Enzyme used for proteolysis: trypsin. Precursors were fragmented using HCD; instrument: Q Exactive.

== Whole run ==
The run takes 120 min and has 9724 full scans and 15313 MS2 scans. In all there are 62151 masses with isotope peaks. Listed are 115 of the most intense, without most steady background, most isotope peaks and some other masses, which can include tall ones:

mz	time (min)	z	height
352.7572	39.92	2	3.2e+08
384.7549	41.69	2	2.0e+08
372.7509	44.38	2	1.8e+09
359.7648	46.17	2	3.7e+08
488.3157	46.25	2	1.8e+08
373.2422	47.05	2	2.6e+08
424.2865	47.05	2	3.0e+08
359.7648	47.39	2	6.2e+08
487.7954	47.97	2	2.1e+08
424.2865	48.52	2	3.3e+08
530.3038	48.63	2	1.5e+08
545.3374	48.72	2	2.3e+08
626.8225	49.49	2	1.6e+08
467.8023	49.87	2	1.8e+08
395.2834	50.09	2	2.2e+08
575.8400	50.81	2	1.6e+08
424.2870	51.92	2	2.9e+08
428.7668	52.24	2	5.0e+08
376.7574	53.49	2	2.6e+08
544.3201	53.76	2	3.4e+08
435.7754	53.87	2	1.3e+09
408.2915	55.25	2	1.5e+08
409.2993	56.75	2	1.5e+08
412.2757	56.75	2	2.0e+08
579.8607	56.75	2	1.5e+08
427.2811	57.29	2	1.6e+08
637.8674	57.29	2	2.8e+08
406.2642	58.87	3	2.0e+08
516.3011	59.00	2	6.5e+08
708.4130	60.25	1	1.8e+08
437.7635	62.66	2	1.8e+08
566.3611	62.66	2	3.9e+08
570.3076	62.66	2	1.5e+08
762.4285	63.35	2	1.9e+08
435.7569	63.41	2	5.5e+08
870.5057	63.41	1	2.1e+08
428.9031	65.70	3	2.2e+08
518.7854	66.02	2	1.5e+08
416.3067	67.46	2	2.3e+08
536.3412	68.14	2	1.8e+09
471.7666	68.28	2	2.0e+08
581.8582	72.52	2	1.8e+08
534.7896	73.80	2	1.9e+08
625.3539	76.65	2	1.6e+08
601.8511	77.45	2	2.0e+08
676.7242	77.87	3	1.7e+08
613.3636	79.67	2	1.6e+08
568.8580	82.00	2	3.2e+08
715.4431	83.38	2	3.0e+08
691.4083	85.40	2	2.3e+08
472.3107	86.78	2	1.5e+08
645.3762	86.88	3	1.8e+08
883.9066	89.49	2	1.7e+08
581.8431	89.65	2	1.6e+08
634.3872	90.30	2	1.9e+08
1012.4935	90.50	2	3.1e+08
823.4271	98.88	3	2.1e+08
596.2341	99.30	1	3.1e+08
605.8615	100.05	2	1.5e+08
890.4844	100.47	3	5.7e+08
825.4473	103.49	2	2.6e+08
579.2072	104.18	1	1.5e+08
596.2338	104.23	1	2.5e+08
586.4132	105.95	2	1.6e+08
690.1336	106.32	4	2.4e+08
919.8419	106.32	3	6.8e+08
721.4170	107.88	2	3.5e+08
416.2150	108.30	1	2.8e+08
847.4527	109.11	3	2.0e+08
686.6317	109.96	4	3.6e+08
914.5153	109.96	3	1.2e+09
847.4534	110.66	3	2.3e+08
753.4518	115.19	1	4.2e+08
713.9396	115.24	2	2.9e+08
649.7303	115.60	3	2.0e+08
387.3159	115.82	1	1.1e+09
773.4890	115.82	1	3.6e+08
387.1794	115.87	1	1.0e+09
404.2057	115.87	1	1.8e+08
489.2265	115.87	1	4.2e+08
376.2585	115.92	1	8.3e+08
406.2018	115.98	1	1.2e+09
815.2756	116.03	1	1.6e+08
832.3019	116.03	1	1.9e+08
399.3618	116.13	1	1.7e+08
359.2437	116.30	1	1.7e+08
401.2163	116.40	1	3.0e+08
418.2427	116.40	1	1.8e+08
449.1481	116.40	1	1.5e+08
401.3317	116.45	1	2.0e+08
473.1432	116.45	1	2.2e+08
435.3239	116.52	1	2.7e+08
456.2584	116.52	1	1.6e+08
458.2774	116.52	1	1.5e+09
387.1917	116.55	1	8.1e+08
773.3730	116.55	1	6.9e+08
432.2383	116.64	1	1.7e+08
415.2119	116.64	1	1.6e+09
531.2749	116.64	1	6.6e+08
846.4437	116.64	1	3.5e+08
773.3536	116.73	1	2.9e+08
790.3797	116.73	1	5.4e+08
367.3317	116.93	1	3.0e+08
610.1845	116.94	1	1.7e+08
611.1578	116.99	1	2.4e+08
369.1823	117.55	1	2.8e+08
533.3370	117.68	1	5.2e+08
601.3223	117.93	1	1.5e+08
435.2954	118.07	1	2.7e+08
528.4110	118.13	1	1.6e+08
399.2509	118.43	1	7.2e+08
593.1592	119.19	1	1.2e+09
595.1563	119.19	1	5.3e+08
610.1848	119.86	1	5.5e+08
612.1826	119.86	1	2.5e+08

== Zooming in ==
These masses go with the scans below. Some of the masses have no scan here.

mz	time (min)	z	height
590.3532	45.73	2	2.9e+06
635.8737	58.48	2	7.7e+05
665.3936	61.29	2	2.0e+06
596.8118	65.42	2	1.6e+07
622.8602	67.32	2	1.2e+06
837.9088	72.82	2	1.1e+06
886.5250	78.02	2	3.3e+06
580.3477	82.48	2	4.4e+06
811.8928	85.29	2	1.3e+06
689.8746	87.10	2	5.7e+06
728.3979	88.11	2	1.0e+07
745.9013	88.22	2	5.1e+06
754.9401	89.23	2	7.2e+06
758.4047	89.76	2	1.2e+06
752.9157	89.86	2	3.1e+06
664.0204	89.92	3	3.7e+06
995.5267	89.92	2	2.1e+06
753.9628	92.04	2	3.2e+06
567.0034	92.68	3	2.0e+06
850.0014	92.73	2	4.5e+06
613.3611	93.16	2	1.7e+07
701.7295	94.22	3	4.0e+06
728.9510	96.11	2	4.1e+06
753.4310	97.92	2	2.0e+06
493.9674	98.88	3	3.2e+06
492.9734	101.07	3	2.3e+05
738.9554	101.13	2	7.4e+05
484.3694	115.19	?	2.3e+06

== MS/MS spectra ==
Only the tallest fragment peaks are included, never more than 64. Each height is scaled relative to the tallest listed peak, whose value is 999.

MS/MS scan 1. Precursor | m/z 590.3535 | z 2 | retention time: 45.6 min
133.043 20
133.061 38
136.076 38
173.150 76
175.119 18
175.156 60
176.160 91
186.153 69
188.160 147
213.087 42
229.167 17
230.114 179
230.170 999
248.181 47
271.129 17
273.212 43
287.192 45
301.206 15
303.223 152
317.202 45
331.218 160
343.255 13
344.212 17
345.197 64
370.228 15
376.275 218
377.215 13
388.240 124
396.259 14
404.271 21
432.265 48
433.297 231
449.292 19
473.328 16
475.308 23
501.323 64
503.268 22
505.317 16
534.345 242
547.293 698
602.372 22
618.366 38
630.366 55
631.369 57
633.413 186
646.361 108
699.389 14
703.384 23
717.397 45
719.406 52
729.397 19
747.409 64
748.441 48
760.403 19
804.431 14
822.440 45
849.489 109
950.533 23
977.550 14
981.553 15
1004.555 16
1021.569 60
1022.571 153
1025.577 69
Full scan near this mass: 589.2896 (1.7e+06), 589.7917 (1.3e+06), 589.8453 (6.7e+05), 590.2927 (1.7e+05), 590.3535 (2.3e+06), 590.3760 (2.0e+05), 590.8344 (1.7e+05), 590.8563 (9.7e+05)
Candidates:
* [+229.1629]-TTDVTGK[+229.1629] - 99%
Fragment assignments: 376.275 [y1], 433.297 [y2], 534.345 [y3], 633.413 [y4], 748.441 [y5], 849.489 [y6], 331.218 [b1], 432.265 [b2], 547.293 [b3], 646.361 [b4], 747.409 [b5], 804.431 [b6], 729.397 [b5-H2O], 303.223 [a1], 404.271 [a2], 618.366 [a4], 230.170 [cleaved tag]

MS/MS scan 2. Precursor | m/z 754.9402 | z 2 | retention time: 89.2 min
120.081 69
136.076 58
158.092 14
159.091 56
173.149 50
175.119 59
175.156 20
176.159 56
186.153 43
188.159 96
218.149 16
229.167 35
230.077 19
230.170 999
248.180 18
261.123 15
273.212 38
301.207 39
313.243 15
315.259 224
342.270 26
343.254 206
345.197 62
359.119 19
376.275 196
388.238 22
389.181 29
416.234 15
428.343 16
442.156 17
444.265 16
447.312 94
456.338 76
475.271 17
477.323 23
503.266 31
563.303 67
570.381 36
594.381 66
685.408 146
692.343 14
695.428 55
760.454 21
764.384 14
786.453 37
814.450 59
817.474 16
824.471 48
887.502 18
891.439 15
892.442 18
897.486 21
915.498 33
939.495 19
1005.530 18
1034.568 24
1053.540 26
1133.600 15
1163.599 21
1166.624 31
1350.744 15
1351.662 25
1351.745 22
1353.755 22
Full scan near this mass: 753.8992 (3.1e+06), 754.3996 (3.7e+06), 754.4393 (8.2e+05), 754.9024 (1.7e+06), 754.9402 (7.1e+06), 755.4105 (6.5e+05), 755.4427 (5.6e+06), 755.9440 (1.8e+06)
Candidates:
* [+229.1629]-ILNDETFAK[+229.1629] - 99%
Fragment assignments: 376.275 [y1], 447.312 [y2], 594.381 [y3], 695.428 [y4], 824.471 [y5], 939.495 [y6], 1053.540 [y7], 1166.624 [y8], 343.254 [b1], 456.338 [b2], 570.381 [b3], 685.408 [b4], 814.450 [b5], 915.498 [b6], 1133.600 [b8], 897.486 [b6-H2O], 315.259 [a1], 428.343 [a2], 786.453 [a5], 887.502 [a6], 359.119 [internal NDE], 120.081 [Imm-F], 230.170 [cleaved tag]

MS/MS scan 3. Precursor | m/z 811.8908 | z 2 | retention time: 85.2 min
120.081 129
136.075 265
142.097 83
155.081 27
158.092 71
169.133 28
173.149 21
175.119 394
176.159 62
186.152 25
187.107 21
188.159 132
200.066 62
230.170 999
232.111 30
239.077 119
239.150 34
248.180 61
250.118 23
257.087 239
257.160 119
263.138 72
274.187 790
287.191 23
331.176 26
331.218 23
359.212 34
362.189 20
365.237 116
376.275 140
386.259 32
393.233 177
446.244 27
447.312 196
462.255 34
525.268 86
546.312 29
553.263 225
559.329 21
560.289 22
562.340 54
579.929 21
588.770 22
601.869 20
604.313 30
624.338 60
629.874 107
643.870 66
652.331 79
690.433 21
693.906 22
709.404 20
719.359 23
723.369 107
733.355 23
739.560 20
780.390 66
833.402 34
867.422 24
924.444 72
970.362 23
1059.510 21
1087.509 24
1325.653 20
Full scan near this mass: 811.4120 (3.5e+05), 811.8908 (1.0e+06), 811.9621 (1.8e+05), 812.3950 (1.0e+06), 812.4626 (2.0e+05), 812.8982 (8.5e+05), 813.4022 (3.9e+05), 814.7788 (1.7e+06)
Candidates:
* [+229.1629]-YC[+57.0215]VAGSGYFDVR - 90%
Fragment assignments: 175.119 [y1], 274.187 [y2], 393.233 [b1], 553.263 [b2], 652.331 [b3], 723.369 [b4], 780.390 [b5], 867.422 [b6], 924.444 [b7], 1087.509 [b8], 158.092 [y1-NH3], 257.160 [y2-NH3], 365.237 [a1], 525.268 [a2], 624.338 [a3], 1059.510 [a8], 120.081 [Imm-F], 136.075 [Imm-Y], 230.170 [cleaved tag]

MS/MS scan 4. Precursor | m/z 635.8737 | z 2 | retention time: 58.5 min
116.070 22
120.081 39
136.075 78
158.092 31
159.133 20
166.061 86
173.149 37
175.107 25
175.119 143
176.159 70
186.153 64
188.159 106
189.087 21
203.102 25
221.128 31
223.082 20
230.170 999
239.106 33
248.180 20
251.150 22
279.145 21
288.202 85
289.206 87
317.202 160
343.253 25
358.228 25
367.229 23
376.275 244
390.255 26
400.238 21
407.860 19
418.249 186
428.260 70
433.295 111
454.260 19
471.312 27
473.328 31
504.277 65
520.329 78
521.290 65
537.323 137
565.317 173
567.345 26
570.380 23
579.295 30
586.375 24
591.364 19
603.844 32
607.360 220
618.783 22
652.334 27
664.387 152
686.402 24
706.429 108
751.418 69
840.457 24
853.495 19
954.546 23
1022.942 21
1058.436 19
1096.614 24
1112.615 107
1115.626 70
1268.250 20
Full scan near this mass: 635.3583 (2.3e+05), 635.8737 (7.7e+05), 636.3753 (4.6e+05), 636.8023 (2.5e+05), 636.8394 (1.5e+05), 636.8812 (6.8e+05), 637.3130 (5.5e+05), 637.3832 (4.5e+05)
Candidates:
* [+229.1629]-STFVSSGK[+229.1629] - 99%
Fragment assignments: 376.275 [y1], 433.295 [y2], 520.329 [y3], 607.360 [y4], 706.429 [y5], 853.495 [y6], 954.546 [y7], 317.202 [b1], 418.249 [b2], 565.317 [b3], 664.387 [b4], 751.418 [b5], 400.238 [b2-H2O], 289.206 [a1], 390.255 [a2], 537.323 [a3], 120.081 [Imm-F], 230.170 [cleaved tag]

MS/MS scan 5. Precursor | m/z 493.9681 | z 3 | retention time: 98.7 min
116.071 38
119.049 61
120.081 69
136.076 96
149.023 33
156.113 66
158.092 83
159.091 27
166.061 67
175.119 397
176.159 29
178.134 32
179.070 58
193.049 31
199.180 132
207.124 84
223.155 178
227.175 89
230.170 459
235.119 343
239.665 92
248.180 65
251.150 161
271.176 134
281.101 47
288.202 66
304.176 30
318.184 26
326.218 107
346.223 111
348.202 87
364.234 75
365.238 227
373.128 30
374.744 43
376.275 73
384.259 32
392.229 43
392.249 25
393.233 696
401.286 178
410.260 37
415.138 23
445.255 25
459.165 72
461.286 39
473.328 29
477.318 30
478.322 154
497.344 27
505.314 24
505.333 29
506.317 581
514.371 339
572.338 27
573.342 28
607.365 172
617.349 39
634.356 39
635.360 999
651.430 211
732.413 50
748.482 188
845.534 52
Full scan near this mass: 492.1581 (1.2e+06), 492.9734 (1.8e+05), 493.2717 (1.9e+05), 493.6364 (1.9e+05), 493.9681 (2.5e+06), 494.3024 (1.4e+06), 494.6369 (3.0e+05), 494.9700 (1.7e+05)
Candidates:
* [+229.1629]-YLEPPHIILR - 99%
Fragment assignments: 175.119 [y1], 288.202 [y2], 401.286 [y3], 514.371 [y4], 651.430 [y5], 326.218 [y5++], 748.482 [y6], 374.744 [y6++], 845.534 [y7], 393.233 [b1], 506.317 [b2], 635.360 [b3], 732.413 [b4], 158.092 [y1-NH3], 271.176 [y2-NH3], 384.259 [y3-NH3], 497.344 [y4-NH3], 617.349 [b3-H2O], 365.238 [a1], 478.322 [a2], 607.365 [a3], 199.180 [internal II-CO], 207.124 [internal PH-CO], 223.155 [internal HI-CO], 227.175 [internal II], 235.119 [internal PH], 251.150 [internal HI], 348.202 [internal PHI], 364.234 [internal HII], 445.255 [internal PPHI], 461.286 [internal PHII], 477.318 [internal HIIL], 136.076 [Imm-Y], 230.170 [cleaved tag]

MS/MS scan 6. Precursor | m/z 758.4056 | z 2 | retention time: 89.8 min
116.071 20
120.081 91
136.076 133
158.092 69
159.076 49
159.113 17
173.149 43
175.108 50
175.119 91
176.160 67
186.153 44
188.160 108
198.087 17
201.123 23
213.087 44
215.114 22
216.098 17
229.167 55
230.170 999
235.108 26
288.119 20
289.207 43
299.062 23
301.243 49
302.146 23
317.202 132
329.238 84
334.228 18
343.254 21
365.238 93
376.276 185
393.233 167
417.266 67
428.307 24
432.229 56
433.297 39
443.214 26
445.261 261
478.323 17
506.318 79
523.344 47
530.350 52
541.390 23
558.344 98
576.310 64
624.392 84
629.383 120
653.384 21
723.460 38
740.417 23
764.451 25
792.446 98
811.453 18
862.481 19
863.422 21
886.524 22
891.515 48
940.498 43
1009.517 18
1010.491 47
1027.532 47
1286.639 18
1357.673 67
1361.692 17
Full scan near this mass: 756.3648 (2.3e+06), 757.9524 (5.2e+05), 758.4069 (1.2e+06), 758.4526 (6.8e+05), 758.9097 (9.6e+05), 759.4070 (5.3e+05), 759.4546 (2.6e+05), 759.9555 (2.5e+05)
Candidates:
* [+229.1629]-YLFSAESVSQR - 99%
Fragment assignments: 175.119 [y1], 576.310 [y5], 863.422 [y8], 1010.491 [y9], 393.233 [b1], 506.318 [b2], 653.384 [b3], 740.417 [b4], 811.453 [b5], 940.498 [b6], 1027.532 [b7], 158.092 [y1-NH3], 1009.517 [b7-H2O], 365.238 [a1], 478.323 [a2], 288.119 [internal SAE], 120.081 [Imm-F], 136.076 [Imm-Y], 230.170 [cleaved tag]

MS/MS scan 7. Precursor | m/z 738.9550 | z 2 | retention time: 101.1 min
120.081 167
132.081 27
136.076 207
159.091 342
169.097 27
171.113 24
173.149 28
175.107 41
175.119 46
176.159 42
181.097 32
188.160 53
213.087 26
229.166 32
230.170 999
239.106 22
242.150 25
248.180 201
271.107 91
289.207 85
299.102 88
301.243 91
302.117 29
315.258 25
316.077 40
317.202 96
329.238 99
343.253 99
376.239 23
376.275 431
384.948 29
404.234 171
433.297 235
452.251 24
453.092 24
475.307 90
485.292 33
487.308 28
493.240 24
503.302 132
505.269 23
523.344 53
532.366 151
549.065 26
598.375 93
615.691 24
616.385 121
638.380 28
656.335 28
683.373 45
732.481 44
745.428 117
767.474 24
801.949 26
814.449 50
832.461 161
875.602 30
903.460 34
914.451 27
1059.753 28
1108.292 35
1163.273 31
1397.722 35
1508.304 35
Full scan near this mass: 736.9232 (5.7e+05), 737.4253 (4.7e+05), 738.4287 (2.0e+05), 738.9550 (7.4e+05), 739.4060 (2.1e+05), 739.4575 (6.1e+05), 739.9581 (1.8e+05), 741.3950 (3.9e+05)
Candidates:
* [+229.1629]-SSVLESIVGK[+229.1629] - 99%
Fragment assignments: 376.275 [y1], 433.297 [y2], 532.366 [y3], 732.481 [y5], 317.202 [b1], 404.234 [b2], 503.302 [b3], 616.385 [b4], 745.428 [b5], 832.461 [b6], 485.292 [b3-H2O], 598.375 [b4-H2O], 814.449 [b6-H2O], 289.207 [a1], 376.239 [a2], 475.307 [a3], 230.170 [cleaved tag]

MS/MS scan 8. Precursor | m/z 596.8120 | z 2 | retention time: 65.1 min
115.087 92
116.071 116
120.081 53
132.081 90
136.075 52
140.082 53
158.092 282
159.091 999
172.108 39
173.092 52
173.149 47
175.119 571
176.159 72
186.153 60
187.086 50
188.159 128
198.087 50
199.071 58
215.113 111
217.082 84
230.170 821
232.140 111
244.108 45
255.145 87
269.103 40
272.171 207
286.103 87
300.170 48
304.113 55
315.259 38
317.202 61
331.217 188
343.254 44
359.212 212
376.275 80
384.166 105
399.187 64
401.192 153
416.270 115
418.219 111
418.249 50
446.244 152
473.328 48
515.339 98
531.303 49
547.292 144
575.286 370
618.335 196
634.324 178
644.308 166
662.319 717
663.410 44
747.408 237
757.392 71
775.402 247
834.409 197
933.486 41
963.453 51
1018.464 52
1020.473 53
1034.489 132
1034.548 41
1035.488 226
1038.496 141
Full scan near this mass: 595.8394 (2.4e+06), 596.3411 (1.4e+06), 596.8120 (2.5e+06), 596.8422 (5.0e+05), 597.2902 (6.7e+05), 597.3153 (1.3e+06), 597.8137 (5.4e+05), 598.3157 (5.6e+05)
Candidates:
* [+229.1629]-ESESLWGR - 99%
Fragment assignments: 175.119 [y1], 232.140 [y2], 418.219 [y3], 531.303 [y4], 618.335 [y5], 834.409 [y7], 359.212 [b1], 446.244 [b2], 575.286 [b3], 662.319 [b4], 775.402 [b5], 158.092 [y1-NH3], 215.113 [y2-NH3], 401.192 [y3-NH3], 644.308 [b4-H2O], 757.392 [b5-H2O], 331.217 [a1], 418.249 [a2], 547.292 [a3], 634.324 [a4], 747.408 [a5], 199.071 [internal SE-H2O], 217.082 [internal SE], 244.108 [internal WG], 286.103 [internal SES-H2O], 300.170 [internal LW], 304.113 [internal SES], 159.091 [Imm-W], 230.170 [cleaved tag]

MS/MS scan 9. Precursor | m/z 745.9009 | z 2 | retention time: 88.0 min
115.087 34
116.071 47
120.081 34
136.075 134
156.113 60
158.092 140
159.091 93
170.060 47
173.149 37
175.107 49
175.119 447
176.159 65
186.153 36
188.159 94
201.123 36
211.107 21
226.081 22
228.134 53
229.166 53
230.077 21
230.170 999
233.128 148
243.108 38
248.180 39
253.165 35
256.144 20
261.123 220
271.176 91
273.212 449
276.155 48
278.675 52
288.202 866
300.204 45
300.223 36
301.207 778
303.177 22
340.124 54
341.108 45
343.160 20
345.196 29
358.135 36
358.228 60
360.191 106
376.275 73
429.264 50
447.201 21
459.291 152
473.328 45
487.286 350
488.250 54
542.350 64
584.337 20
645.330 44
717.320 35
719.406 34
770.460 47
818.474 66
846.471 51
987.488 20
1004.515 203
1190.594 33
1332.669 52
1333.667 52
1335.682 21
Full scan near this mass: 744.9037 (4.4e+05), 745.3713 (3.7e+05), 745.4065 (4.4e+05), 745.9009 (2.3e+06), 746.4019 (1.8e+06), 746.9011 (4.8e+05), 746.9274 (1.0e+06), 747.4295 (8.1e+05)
Candidates:
* [+229.1629]-AWPYVQNDLR - 99%
Fragment assignments: 175.119 [y1], 288.202 [y2], 645.330 [y5], 1004.515 [y8], 1190.594 [y9], 301.207 [b1], 487.286 [b2], 584.337 [b3], 846.471 [b5], 158.092 [y1-NH3], 271.176 [y2-NH3], 987.488 [y8-NH3], 273.212 [a1], 459.291 [a2], 818.474 [a5], 228.134 [internal VQ], 230.077 [internal ND], 233.128 [internal PY-CO], 243.108 [internal QN], 261.123 [internal PY], 343.160 [internal NDL], 358.135 [internal QND], 360.191 [internal PYV], 447.201 [internal WPY], 488.250 [internal PYVQ], 717.320 [internal PYVQND], 136.075 [Imm-Y], 159.091 [Imm-W], 230.170 [cleaved tag]

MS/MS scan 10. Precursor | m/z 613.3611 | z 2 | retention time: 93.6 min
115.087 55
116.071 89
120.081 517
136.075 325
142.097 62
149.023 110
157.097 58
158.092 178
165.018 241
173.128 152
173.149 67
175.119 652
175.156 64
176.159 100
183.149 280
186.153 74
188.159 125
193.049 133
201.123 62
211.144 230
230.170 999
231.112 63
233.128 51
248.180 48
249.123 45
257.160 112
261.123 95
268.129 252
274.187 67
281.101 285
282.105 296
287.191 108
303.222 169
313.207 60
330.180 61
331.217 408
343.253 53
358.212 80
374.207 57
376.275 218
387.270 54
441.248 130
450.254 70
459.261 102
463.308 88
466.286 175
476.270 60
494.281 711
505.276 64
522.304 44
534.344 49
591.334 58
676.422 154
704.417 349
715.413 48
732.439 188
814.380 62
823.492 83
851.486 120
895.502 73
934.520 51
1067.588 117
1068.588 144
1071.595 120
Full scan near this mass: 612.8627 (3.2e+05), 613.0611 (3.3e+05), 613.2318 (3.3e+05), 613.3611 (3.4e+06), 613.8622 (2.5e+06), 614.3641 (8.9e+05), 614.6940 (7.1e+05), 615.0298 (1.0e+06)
Candidates:
* [+229.1629]-TYPIFTVR - 99%
Fragment assignments: 175.119 [y1], 274.187 [y2], 522.304 [y4], 732.439 [y6], 895.502 [y7], 331.217 [b1], 494.281 [b2], 591.334 [b3], 704.417 [b4], 851.486 [b5], 158.092 [y1-NH3], 257.160 [y2-NH3], 358.212 [y3-NH3], 505.276 [y4-NH3], 715.413 [y6-NH3], 476.270 [b2-H2O], 934.520 [b6-H2O], 303.222 [a1], 466.286 [a2], 676.422 [a4], 823.492 [a5], 173.128 [internal TV-CO], 183.149 [internal PI-CO], 201.123 [internal TV], 211.144 [internal PI], 231.112 [internal FT-H2O], 233.128 [internal YP-CO], 249.123 [internal FT], 261.123 [internal YP], 374.207 [internal YPI], 459.261 [internal PIFT], 120.081 [Imm-F], 136.075 [Imm-Y], 230.170 [cleaved tag]

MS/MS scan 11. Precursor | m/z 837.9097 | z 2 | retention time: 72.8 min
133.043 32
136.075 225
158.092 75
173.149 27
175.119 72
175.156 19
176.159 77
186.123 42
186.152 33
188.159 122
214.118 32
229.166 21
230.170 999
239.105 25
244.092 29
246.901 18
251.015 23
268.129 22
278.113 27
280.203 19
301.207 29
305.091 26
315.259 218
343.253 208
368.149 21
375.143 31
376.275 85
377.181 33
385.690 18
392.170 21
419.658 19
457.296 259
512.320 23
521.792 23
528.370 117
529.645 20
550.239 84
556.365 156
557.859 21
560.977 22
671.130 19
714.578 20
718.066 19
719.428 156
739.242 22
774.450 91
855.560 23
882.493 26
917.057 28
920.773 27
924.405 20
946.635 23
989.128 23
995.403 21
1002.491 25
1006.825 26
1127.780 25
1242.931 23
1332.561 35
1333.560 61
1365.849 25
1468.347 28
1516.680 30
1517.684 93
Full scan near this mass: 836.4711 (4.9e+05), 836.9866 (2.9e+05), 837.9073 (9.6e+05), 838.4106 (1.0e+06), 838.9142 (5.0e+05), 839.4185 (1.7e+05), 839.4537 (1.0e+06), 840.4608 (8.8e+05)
Candidates:
* [+229.1629]-INVYYNEASC[+57.0215]GR - 99%
Fragment assignments: 175.119 [y1], 392.170 [y3], 550.239 [y5], 1332.561 [y11], 343.253 [b1], 457.296 [b2], 556.365 [b3], 719.428 [b4], 882.493 [b5], 158.092 [y1-NH3], 375.143 [y3-NH3], 315.259 [a1], 528.370 [a3], 305.091 [internal SC[+57.0215]G], 377.181 [internal NVY], 133.043 [Imm-C(cam)], 136.075 [Imm-Y], 230.170 [cleaved tag]

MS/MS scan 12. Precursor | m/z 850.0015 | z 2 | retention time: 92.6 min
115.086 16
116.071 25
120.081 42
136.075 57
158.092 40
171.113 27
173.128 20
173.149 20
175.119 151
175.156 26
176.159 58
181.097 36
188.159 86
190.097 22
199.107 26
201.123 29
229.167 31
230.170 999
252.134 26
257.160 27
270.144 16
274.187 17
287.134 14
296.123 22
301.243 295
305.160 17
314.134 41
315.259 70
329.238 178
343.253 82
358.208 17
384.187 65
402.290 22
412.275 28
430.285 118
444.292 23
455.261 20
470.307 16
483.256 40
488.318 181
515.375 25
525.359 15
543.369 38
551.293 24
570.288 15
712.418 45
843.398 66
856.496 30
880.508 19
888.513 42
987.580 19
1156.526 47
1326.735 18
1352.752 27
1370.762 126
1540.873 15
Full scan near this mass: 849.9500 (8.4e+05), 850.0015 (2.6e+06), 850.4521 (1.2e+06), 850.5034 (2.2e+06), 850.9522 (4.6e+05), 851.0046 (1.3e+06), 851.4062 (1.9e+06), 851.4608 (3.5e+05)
Candidates:
* [+229.1629]-VPTANVSVVDLTVR - 85%
* something unlisted - 15%
Fragment assignments: 175.119 [y1], 274.187 [y2], 488.318 [y4], 888.513 [y8], 987.580 [y9], 1370.762 [y13], 329.238 [b1], 712.418 [b5], 158.092 [y1-NH3], 257.160 [y2-NH3], 358.208 [y3-NH3], 470.307 [y4-H2O], 1352.752 [y13-H2O], 880.508 [b7-H2O], 301.243 [a1], 252.134 [internal PTA-H2O], 270.144 [internal PTA], 287.134 [internal TAN], 384.187 [internal PTAN], 483.256 [internal PTANV], 570.288 [internal PTANVS], 230.170 [cleaved tag]

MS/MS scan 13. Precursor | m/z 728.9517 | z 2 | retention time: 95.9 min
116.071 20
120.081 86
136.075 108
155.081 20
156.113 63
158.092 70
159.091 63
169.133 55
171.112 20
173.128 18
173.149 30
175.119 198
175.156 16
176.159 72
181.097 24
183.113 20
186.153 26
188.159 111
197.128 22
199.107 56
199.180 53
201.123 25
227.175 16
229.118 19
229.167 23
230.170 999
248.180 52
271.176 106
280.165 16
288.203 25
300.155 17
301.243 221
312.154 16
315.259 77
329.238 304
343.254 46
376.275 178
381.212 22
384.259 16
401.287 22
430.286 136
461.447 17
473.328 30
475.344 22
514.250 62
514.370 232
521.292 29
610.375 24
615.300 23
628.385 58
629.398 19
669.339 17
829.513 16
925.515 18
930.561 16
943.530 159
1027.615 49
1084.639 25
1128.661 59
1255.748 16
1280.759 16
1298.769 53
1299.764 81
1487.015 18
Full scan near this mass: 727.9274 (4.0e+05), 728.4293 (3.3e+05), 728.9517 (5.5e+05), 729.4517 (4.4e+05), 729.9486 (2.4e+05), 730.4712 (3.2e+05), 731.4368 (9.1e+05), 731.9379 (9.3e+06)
Candidates:
* [+229.1629]-VTPTVTDIIIR - 99%
Fragment assignments: 175.119 [y1], 288.203 [y2], 401.287 [y3], 514.370 [y4], 629.398 [y5], 829.513 [y7], 930.561 [y8], 1027.615 [y9], 1128.661 [y10], 329.238 [b1], 430.286 [b2], 628.385 [b4], 943.530 [b7], 158.092 [y1-NH3], 271.176 [y2-NH3], 384.259 [y3-NH3], 610.375 [b4-H2O], 925.515 [b7-H2O], 301.243 [a1], 300.155 [internal TPT], 514.250 [internal PTVTD], 230.170 [cleaved tag]

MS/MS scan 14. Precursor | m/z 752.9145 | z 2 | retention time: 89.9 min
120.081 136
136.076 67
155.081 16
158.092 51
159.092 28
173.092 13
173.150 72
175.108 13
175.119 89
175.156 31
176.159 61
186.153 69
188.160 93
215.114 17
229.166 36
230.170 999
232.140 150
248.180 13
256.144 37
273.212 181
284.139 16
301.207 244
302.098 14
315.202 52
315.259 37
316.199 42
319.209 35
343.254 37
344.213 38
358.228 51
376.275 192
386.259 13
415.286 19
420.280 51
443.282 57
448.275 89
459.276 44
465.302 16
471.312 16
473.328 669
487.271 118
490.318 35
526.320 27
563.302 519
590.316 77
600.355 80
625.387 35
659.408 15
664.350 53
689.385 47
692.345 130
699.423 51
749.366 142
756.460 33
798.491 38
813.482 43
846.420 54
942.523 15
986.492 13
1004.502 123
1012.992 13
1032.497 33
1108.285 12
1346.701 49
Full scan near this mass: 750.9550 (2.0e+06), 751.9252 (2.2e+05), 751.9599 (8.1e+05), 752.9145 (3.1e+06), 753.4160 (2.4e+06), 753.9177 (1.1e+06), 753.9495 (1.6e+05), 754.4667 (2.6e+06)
Candidates:
* [+229.1629]-AFDEGPWPK[+229.1629] - 99%
Fragment assignments: 376.275 [y1], 473.328 [y2], 659.408 [y3], 756.460 [y4], 813.482 [y5], 942.523 [y6], 301.207 [b1], 448.275 [b2], 563.302 [b3], 692.345 [b4], 749.366 [b5], 846.420 [b6], 1032.497 [b7], 273.212 [a1], 420.280 [a2], 664.350 [a4], 1004.502 [a7], 155.081 [internal GP], 256.144 [internal PW-CO], 284.139 [internal PW], 302.098 [internal DEG], 120.081 [Imm-F], 159.092 [Imm-W], 230.170 [cleaved tag]

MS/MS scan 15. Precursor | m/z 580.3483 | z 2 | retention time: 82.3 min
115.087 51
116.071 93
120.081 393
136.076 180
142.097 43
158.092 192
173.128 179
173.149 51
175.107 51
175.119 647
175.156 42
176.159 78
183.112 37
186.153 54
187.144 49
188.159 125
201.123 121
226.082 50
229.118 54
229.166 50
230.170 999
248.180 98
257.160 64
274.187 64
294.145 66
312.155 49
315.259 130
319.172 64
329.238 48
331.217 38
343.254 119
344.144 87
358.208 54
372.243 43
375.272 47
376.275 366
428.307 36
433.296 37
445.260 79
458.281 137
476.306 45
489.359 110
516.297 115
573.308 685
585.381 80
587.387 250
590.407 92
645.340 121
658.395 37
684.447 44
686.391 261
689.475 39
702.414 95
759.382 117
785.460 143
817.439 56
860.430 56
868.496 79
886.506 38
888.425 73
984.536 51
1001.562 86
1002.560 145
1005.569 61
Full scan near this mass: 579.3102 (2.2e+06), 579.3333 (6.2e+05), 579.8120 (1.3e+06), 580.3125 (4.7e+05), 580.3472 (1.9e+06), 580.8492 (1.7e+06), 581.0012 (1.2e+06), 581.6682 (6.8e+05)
Candidates:
* [+229.1629]-IDDIVTVR - 99%
Fragment assignments: 175.119 [y1], 274.187 [y2], 587.387 [y5], 702.414 [y6], 817.439 [y7], 343.254 [b1], 458.281 [b2], 573.308 [b3], 686.391 [b4], 785.460 [b5], 886.506 [b6], 158.092 [y1-NH3], 257.160 [y2-NH3], 358.208 [y3-NH3], 868.496 [b6-H2O], 315.259 [a1], 658.395 [a4], 344.144 [internal DDI], 230.170 [cleaved tag]

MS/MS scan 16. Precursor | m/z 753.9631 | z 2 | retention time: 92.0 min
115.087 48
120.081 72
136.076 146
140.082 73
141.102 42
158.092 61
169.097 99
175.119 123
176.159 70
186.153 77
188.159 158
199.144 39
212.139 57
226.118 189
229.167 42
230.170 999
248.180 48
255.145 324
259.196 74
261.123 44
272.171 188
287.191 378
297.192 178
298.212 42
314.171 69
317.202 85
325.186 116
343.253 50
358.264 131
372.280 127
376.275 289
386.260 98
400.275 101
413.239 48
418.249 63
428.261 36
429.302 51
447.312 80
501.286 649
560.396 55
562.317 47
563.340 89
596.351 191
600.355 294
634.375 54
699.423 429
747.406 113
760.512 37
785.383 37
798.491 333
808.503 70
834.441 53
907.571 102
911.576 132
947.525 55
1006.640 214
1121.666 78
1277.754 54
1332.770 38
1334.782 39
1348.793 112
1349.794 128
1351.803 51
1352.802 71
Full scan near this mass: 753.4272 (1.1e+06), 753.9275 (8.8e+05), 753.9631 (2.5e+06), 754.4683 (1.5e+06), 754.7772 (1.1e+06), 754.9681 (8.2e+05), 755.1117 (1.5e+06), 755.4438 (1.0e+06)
Candidates:
* [+229.1629]-STLTDSLLAK[+229.1629] - 90%
Fragment assignments: 376.275 [y1], 447.312 [y2], 560.396 [y3], 760.512 [y5], 317.202 [b1], 418.249 [b2], 747.406 [b5], 834.441 [b6], 947.525 [b7], 358.264 [y1-H2O], 429.302 [y2-H2O], 230.170 [cleaved tag]

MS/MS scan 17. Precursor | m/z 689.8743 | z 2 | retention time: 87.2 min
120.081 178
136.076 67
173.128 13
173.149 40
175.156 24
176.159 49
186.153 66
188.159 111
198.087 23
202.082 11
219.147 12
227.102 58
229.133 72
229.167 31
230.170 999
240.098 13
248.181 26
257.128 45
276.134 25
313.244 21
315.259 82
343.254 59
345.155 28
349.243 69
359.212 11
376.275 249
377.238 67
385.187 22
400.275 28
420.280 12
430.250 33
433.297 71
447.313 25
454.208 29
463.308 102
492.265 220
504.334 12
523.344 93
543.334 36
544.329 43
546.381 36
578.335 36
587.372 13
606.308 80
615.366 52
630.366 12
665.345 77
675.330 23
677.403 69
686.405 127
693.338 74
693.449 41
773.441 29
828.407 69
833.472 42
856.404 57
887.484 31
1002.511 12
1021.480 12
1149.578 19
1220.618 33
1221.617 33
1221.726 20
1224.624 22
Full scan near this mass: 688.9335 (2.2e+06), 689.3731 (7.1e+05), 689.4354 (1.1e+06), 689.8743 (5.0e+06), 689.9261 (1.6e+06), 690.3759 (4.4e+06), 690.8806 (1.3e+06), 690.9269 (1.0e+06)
Candidates:
* [+229.1629]-FDNSYFK[+229.1629] - 99%
Fragment assignments: 376.275 [y1], 523.344 [y2], 686.405 [y3], 773.441 [y4], 887.484 [y5], 1002.511 [y6], 377.238 [b1], 492.265 [b2], 606.308 [b3], 693.338 [b4], 856.404 [b5], 675.330 [b4-H2O], 349.243 [a1], 665.345 [a4], 828.407 [a5], 120.081 [Imm-F], 136.076 [Imm-Y], 230.170 [cleaved tag]

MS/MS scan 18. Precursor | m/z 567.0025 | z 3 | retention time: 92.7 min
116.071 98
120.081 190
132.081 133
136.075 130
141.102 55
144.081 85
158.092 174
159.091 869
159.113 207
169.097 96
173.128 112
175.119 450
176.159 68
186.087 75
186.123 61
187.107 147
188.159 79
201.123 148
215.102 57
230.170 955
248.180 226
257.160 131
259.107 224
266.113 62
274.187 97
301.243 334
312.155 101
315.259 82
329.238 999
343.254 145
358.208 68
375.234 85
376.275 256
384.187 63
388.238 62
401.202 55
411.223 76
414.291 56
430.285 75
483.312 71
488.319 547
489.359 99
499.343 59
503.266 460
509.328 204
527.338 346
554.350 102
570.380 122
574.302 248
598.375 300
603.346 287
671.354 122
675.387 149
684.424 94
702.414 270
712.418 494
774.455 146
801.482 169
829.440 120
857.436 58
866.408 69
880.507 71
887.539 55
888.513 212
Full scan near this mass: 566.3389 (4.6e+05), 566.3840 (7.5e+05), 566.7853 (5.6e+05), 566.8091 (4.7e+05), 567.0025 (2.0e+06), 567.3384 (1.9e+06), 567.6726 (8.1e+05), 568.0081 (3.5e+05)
The same neutral mass as scan 12, at another charge and at about the same time. Shared peaks include that scan's b1, b5, y1, y2, y4 and y8.
Candidates:
* [+229.1629]-VPTANVSVVDLTVR - 99%
Fragment assignments: 175.119 [y1], 274.187 [y2], 375.234 [y3], 488.319 [y4], 603.346 [y5], 702.414 [y6], 801.482 [y7], 888.513 [y8], 329.238 [b1], 527.338 [b3], 598.375 [b4], 712.418 [b5], 158.092 [y1-NH3], 257.160 [y2-NH3], 358.208 [y3-NH3], 509.328 [b3-H2O], 880.507 [b7-H2O], 301.243 [a1], 499.343 [a3], 570.380 [a4], 684.424 [a5], 159.113 [internal VS-CO], 169.097 [internal VS-H2O], 173.128 [internal TV-CO], 186.087 [internal AN], 187.107 [internal VS], 201.123 [internal TV], 215.102 [internal VD], 384.187 [internal PTAN], 401.202 [internal SVVD], 230.170 [cleaved tag]

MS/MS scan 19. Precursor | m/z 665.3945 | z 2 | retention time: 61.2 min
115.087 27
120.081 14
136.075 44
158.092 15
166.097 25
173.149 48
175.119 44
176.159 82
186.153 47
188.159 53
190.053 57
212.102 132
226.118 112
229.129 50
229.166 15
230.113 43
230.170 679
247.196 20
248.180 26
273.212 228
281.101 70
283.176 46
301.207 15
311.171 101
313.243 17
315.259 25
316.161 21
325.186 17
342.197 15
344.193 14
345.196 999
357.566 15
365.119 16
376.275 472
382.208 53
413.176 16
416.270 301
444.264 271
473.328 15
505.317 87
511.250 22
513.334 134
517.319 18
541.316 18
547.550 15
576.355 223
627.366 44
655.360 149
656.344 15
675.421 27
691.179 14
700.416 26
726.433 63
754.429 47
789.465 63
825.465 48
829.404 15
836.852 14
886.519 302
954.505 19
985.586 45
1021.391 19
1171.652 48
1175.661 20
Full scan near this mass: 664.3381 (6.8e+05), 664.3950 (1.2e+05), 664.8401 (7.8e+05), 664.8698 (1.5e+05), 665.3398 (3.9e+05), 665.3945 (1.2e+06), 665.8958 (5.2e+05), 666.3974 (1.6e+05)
Candidates:
* [+229.1629]-DVPNVAEK[+229.1629] - 99%
Fragment assignments: 376.275 [y1], 505.317 [y2], 576.355 [y3], 675.421 [y4], 789.465 [y5], 886.519 [y6], 985.586 [y7], 345.196 [b1], 444.264 [b2], 541.316 [b3], 655.360 [b4], 754.429 [b5], 825.465 [b6], 954.505 [b7], 416.270 [a2], 627.366 [a4], 726.433 [a5], 212.102 [internal PN], 311.171 [internal VPN], 382.208 [internal PNVA], 511.250 [internal PNVAE], 230.170 [cleaved tag]

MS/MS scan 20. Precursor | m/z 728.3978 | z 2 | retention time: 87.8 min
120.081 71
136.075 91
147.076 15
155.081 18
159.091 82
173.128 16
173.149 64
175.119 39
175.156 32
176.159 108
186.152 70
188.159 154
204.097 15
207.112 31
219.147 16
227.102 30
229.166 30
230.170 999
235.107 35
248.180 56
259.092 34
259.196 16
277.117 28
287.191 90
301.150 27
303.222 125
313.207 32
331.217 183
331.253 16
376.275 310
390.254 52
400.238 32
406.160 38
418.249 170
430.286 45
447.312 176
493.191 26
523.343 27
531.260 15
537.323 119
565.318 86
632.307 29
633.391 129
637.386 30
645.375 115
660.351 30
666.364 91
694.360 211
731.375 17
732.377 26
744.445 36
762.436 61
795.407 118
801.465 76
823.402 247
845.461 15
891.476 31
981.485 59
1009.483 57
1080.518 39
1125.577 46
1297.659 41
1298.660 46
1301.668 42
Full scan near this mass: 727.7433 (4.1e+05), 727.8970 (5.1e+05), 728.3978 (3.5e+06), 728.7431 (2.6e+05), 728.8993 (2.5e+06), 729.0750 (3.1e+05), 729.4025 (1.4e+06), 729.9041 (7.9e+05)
Candidates:
* [+229.1629]-TSFEEWAK[+229.1629] - 99%
Fragment assignments: 376.275 [y1], 447.312 [y2], 633.391 [y3], 762.436 [y4], 891.476 [y5], 1125.577 [y7], 331.217 [b1], 418.249 [b2], 565.318 [b3], 694.360 [b4], 823.402 [b5], 1009.483 [b6], 1080.518 [b7], 430.286 [y2-NH3], 400.238 [b2-H2O], 303.222 [a1], 390.254 [a2], 537.323 [a3], 666.364 [a4], 795.407 [a5], 981.485 [a6], 207.112 [internal SF-CO], 235.107 [internal SF], 259.092 [internal EE], 277.117 [internal FE], 406.160 [internal FEE], 493.191 [internal SFEE], 120.081 [Imm-F], 159.091 [Imm-W], 230.170 [cleaved tag]

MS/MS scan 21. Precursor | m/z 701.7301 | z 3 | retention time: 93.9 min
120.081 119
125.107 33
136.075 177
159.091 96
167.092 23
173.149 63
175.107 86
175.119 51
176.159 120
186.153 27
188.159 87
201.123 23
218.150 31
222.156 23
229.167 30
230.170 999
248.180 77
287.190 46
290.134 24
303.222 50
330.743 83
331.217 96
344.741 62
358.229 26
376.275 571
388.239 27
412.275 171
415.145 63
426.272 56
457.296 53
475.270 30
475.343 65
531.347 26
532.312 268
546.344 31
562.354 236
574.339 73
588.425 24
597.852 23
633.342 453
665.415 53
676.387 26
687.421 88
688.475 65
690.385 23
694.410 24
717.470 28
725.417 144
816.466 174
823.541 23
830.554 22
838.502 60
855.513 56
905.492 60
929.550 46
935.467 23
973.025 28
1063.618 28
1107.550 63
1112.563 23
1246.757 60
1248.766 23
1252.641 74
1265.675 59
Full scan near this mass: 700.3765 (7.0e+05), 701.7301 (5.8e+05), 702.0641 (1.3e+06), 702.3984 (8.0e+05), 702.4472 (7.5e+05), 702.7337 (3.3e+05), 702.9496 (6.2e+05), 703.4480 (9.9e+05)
Candidates:
* [+229.1629]-TK[+229.1629]YPDSDIYWK[+229.1629] - 99%
Fragment assignments: 376.275 [y1], 562.354 [y2], 725.417 [y3], 838.502 [y4], 1252.641 [y8], 331.217 [b1], 688.475 [b2], 344.741 [b2++], 426.272 [b3++], 1063.618 [b5], 532.312 [b5++], 1265.675 [b7], 633.342 [b7++], 303.222 [a1], 823.541 [a3], 415.145 [internal PDSD], 136.075 [Imm-Y], 159.091 [Imm-W], 230.170 [cleaved tag]

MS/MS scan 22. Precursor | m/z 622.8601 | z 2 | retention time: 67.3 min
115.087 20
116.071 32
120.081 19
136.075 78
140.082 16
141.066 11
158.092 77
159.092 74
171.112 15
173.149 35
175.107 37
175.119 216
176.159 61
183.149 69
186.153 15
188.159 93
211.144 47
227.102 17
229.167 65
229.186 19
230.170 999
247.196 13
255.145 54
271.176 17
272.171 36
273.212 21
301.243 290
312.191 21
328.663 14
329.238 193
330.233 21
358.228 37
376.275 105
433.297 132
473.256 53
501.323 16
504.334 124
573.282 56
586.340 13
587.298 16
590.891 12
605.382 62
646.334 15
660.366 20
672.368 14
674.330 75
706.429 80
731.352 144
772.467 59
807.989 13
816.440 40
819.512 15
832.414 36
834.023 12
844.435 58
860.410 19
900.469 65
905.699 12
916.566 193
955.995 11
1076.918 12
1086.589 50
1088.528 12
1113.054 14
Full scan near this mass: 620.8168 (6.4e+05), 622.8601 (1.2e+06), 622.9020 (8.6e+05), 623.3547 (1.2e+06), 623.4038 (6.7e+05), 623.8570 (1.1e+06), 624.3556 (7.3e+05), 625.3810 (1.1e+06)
Candidates:
* [+229.1629]-AGDNSGLLLR - 99%
Fragment assignments: 175.119 [y1], 772.467 [y7], 358.228 [b2], 473.256 [b3], 587.298 [b4], 674.330 [b5], 731.352 [b6], 844.435 [b7], 158.092 [y1-NH3], 271.176 [y2-NH3], 273.212 [a1], 330.233 [a2], 646.334 [a5], 816.440 [a7], 230.170 [cleaved tag]

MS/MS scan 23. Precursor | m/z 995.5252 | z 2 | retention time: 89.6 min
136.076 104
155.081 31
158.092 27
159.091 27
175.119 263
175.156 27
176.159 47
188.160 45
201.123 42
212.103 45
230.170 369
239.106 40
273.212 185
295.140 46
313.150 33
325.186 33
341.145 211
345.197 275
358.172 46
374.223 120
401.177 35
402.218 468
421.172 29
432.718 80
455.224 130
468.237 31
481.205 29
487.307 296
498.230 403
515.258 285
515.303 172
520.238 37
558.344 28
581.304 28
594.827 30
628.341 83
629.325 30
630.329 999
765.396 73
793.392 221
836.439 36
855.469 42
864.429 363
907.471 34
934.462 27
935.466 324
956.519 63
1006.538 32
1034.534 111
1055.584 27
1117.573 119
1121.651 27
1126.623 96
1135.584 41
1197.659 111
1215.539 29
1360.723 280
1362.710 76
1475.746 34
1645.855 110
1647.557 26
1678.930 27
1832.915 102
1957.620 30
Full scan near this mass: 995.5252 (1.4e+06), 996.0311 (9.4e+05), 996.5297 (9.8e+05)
Candidates:
* [+229.1629]-DGIDYAAVTVQLPGGER - 99%
Fragment assignments: 175.119 [y1], 515.258 [y5], 628.341 [y6], 855.469 [y8], 956.519 [y9], 1055.584 [y10], 1126.623 [y11], 1197.659 [y12], 1360.723 [y13], 1475.746 [y14], 1645.855 [y16], 345.197 [b1], 402.218 [b2], 515.303 [b3], 630.329 [b4], 793.392 [b5], 864.429 [b6], 935.466 [b7], 1034.534 [b8], 1135.584 [b9], 1362.710 [b11], 158.092 [y1-NH3], 401.177 [y4-NH3], 498.230 [y5-NH3], 1117.573 [b9-H2O], 374.223 [a2], 487.307 [a3], 765.396 [a5], 836.439 [a6], 907.471 [a7], 1006.538 [a8], 155.081 [internal PG], 201.123 [internal VT], 212.103 [internal PGG], 325.186 [internal LPGG], 341.145 [internal PGGE], 421.172 [internal DYAA], 136.076 [Imm-Y], 230.170 [cleaved tag]

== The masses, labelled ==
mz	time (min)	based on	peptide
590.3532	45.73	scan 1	[+229.1629]-TTDVTGK[+229.1629]
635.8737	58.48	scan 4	[+229.1629]-STFVSSGK[+229.1629]
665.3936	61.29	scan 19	[+229.1629]-DVPNVAEK[+229.1629]
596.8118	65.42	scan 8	[+229.1629]-ESESLWGR
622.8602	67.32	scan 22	[+229.1629]-AGDNSGLLLR
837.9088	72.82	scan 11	[+229.1629]-INVYYNEASC[+57.0215]GR
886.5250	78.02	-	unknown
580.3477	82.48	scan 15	[+229.1629]-IDDIVTVR
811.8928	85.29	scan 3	[+229.1629]-YC[+57.0215]VAGSGYFDVR
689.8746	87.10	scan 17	[+229.1629]-FDNSYFK[+229.1629]
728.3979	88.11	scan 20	[+229.1629]-TSFEEWAK[+229.1629]
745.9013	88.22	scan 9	[+229.1629]-AWPYVQNDLR
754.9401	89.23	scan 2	[+229.1629]-ILNDETFAK[+229.1629]
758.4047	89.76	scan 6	[+229.1629]-YLFSAESVSQR
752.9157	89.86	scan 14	[+229.1629]-AFDEGPWPK[+229.1629]
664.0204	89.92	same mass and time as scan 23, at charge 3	[+229.1629]-DGIDYAAVTVQLPGGER
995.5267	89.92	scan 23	[+229.1629]-DGIDYAAVTVQLPGGER
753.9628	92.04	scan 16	[+229.1629]-STLTDSLLAK[+229.1629]
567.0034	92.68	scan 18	[+229.1629]-VPTANVSVVDLTVR
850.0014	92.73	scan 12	[+229.1629]-VPTANVSVVDLTVR
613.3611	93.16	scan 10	[+229.1629]-TYPIFTVR
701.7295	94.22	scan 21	[+229.1629]-TK[+229.1629]YPDSDIYWK[+229.1629]
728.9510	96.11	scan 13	[+229.1629]-VTPTVTDIIIR
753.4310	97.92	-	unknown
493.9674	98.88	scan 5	[+229.1629]-YLEPPHIILR
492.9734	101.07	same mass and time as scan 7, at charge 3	[+229.1629]-SSVLESIVGK[+229.1629]
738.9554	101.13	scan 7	[+229.1629]-SSVLESIVGK[+229.1629]
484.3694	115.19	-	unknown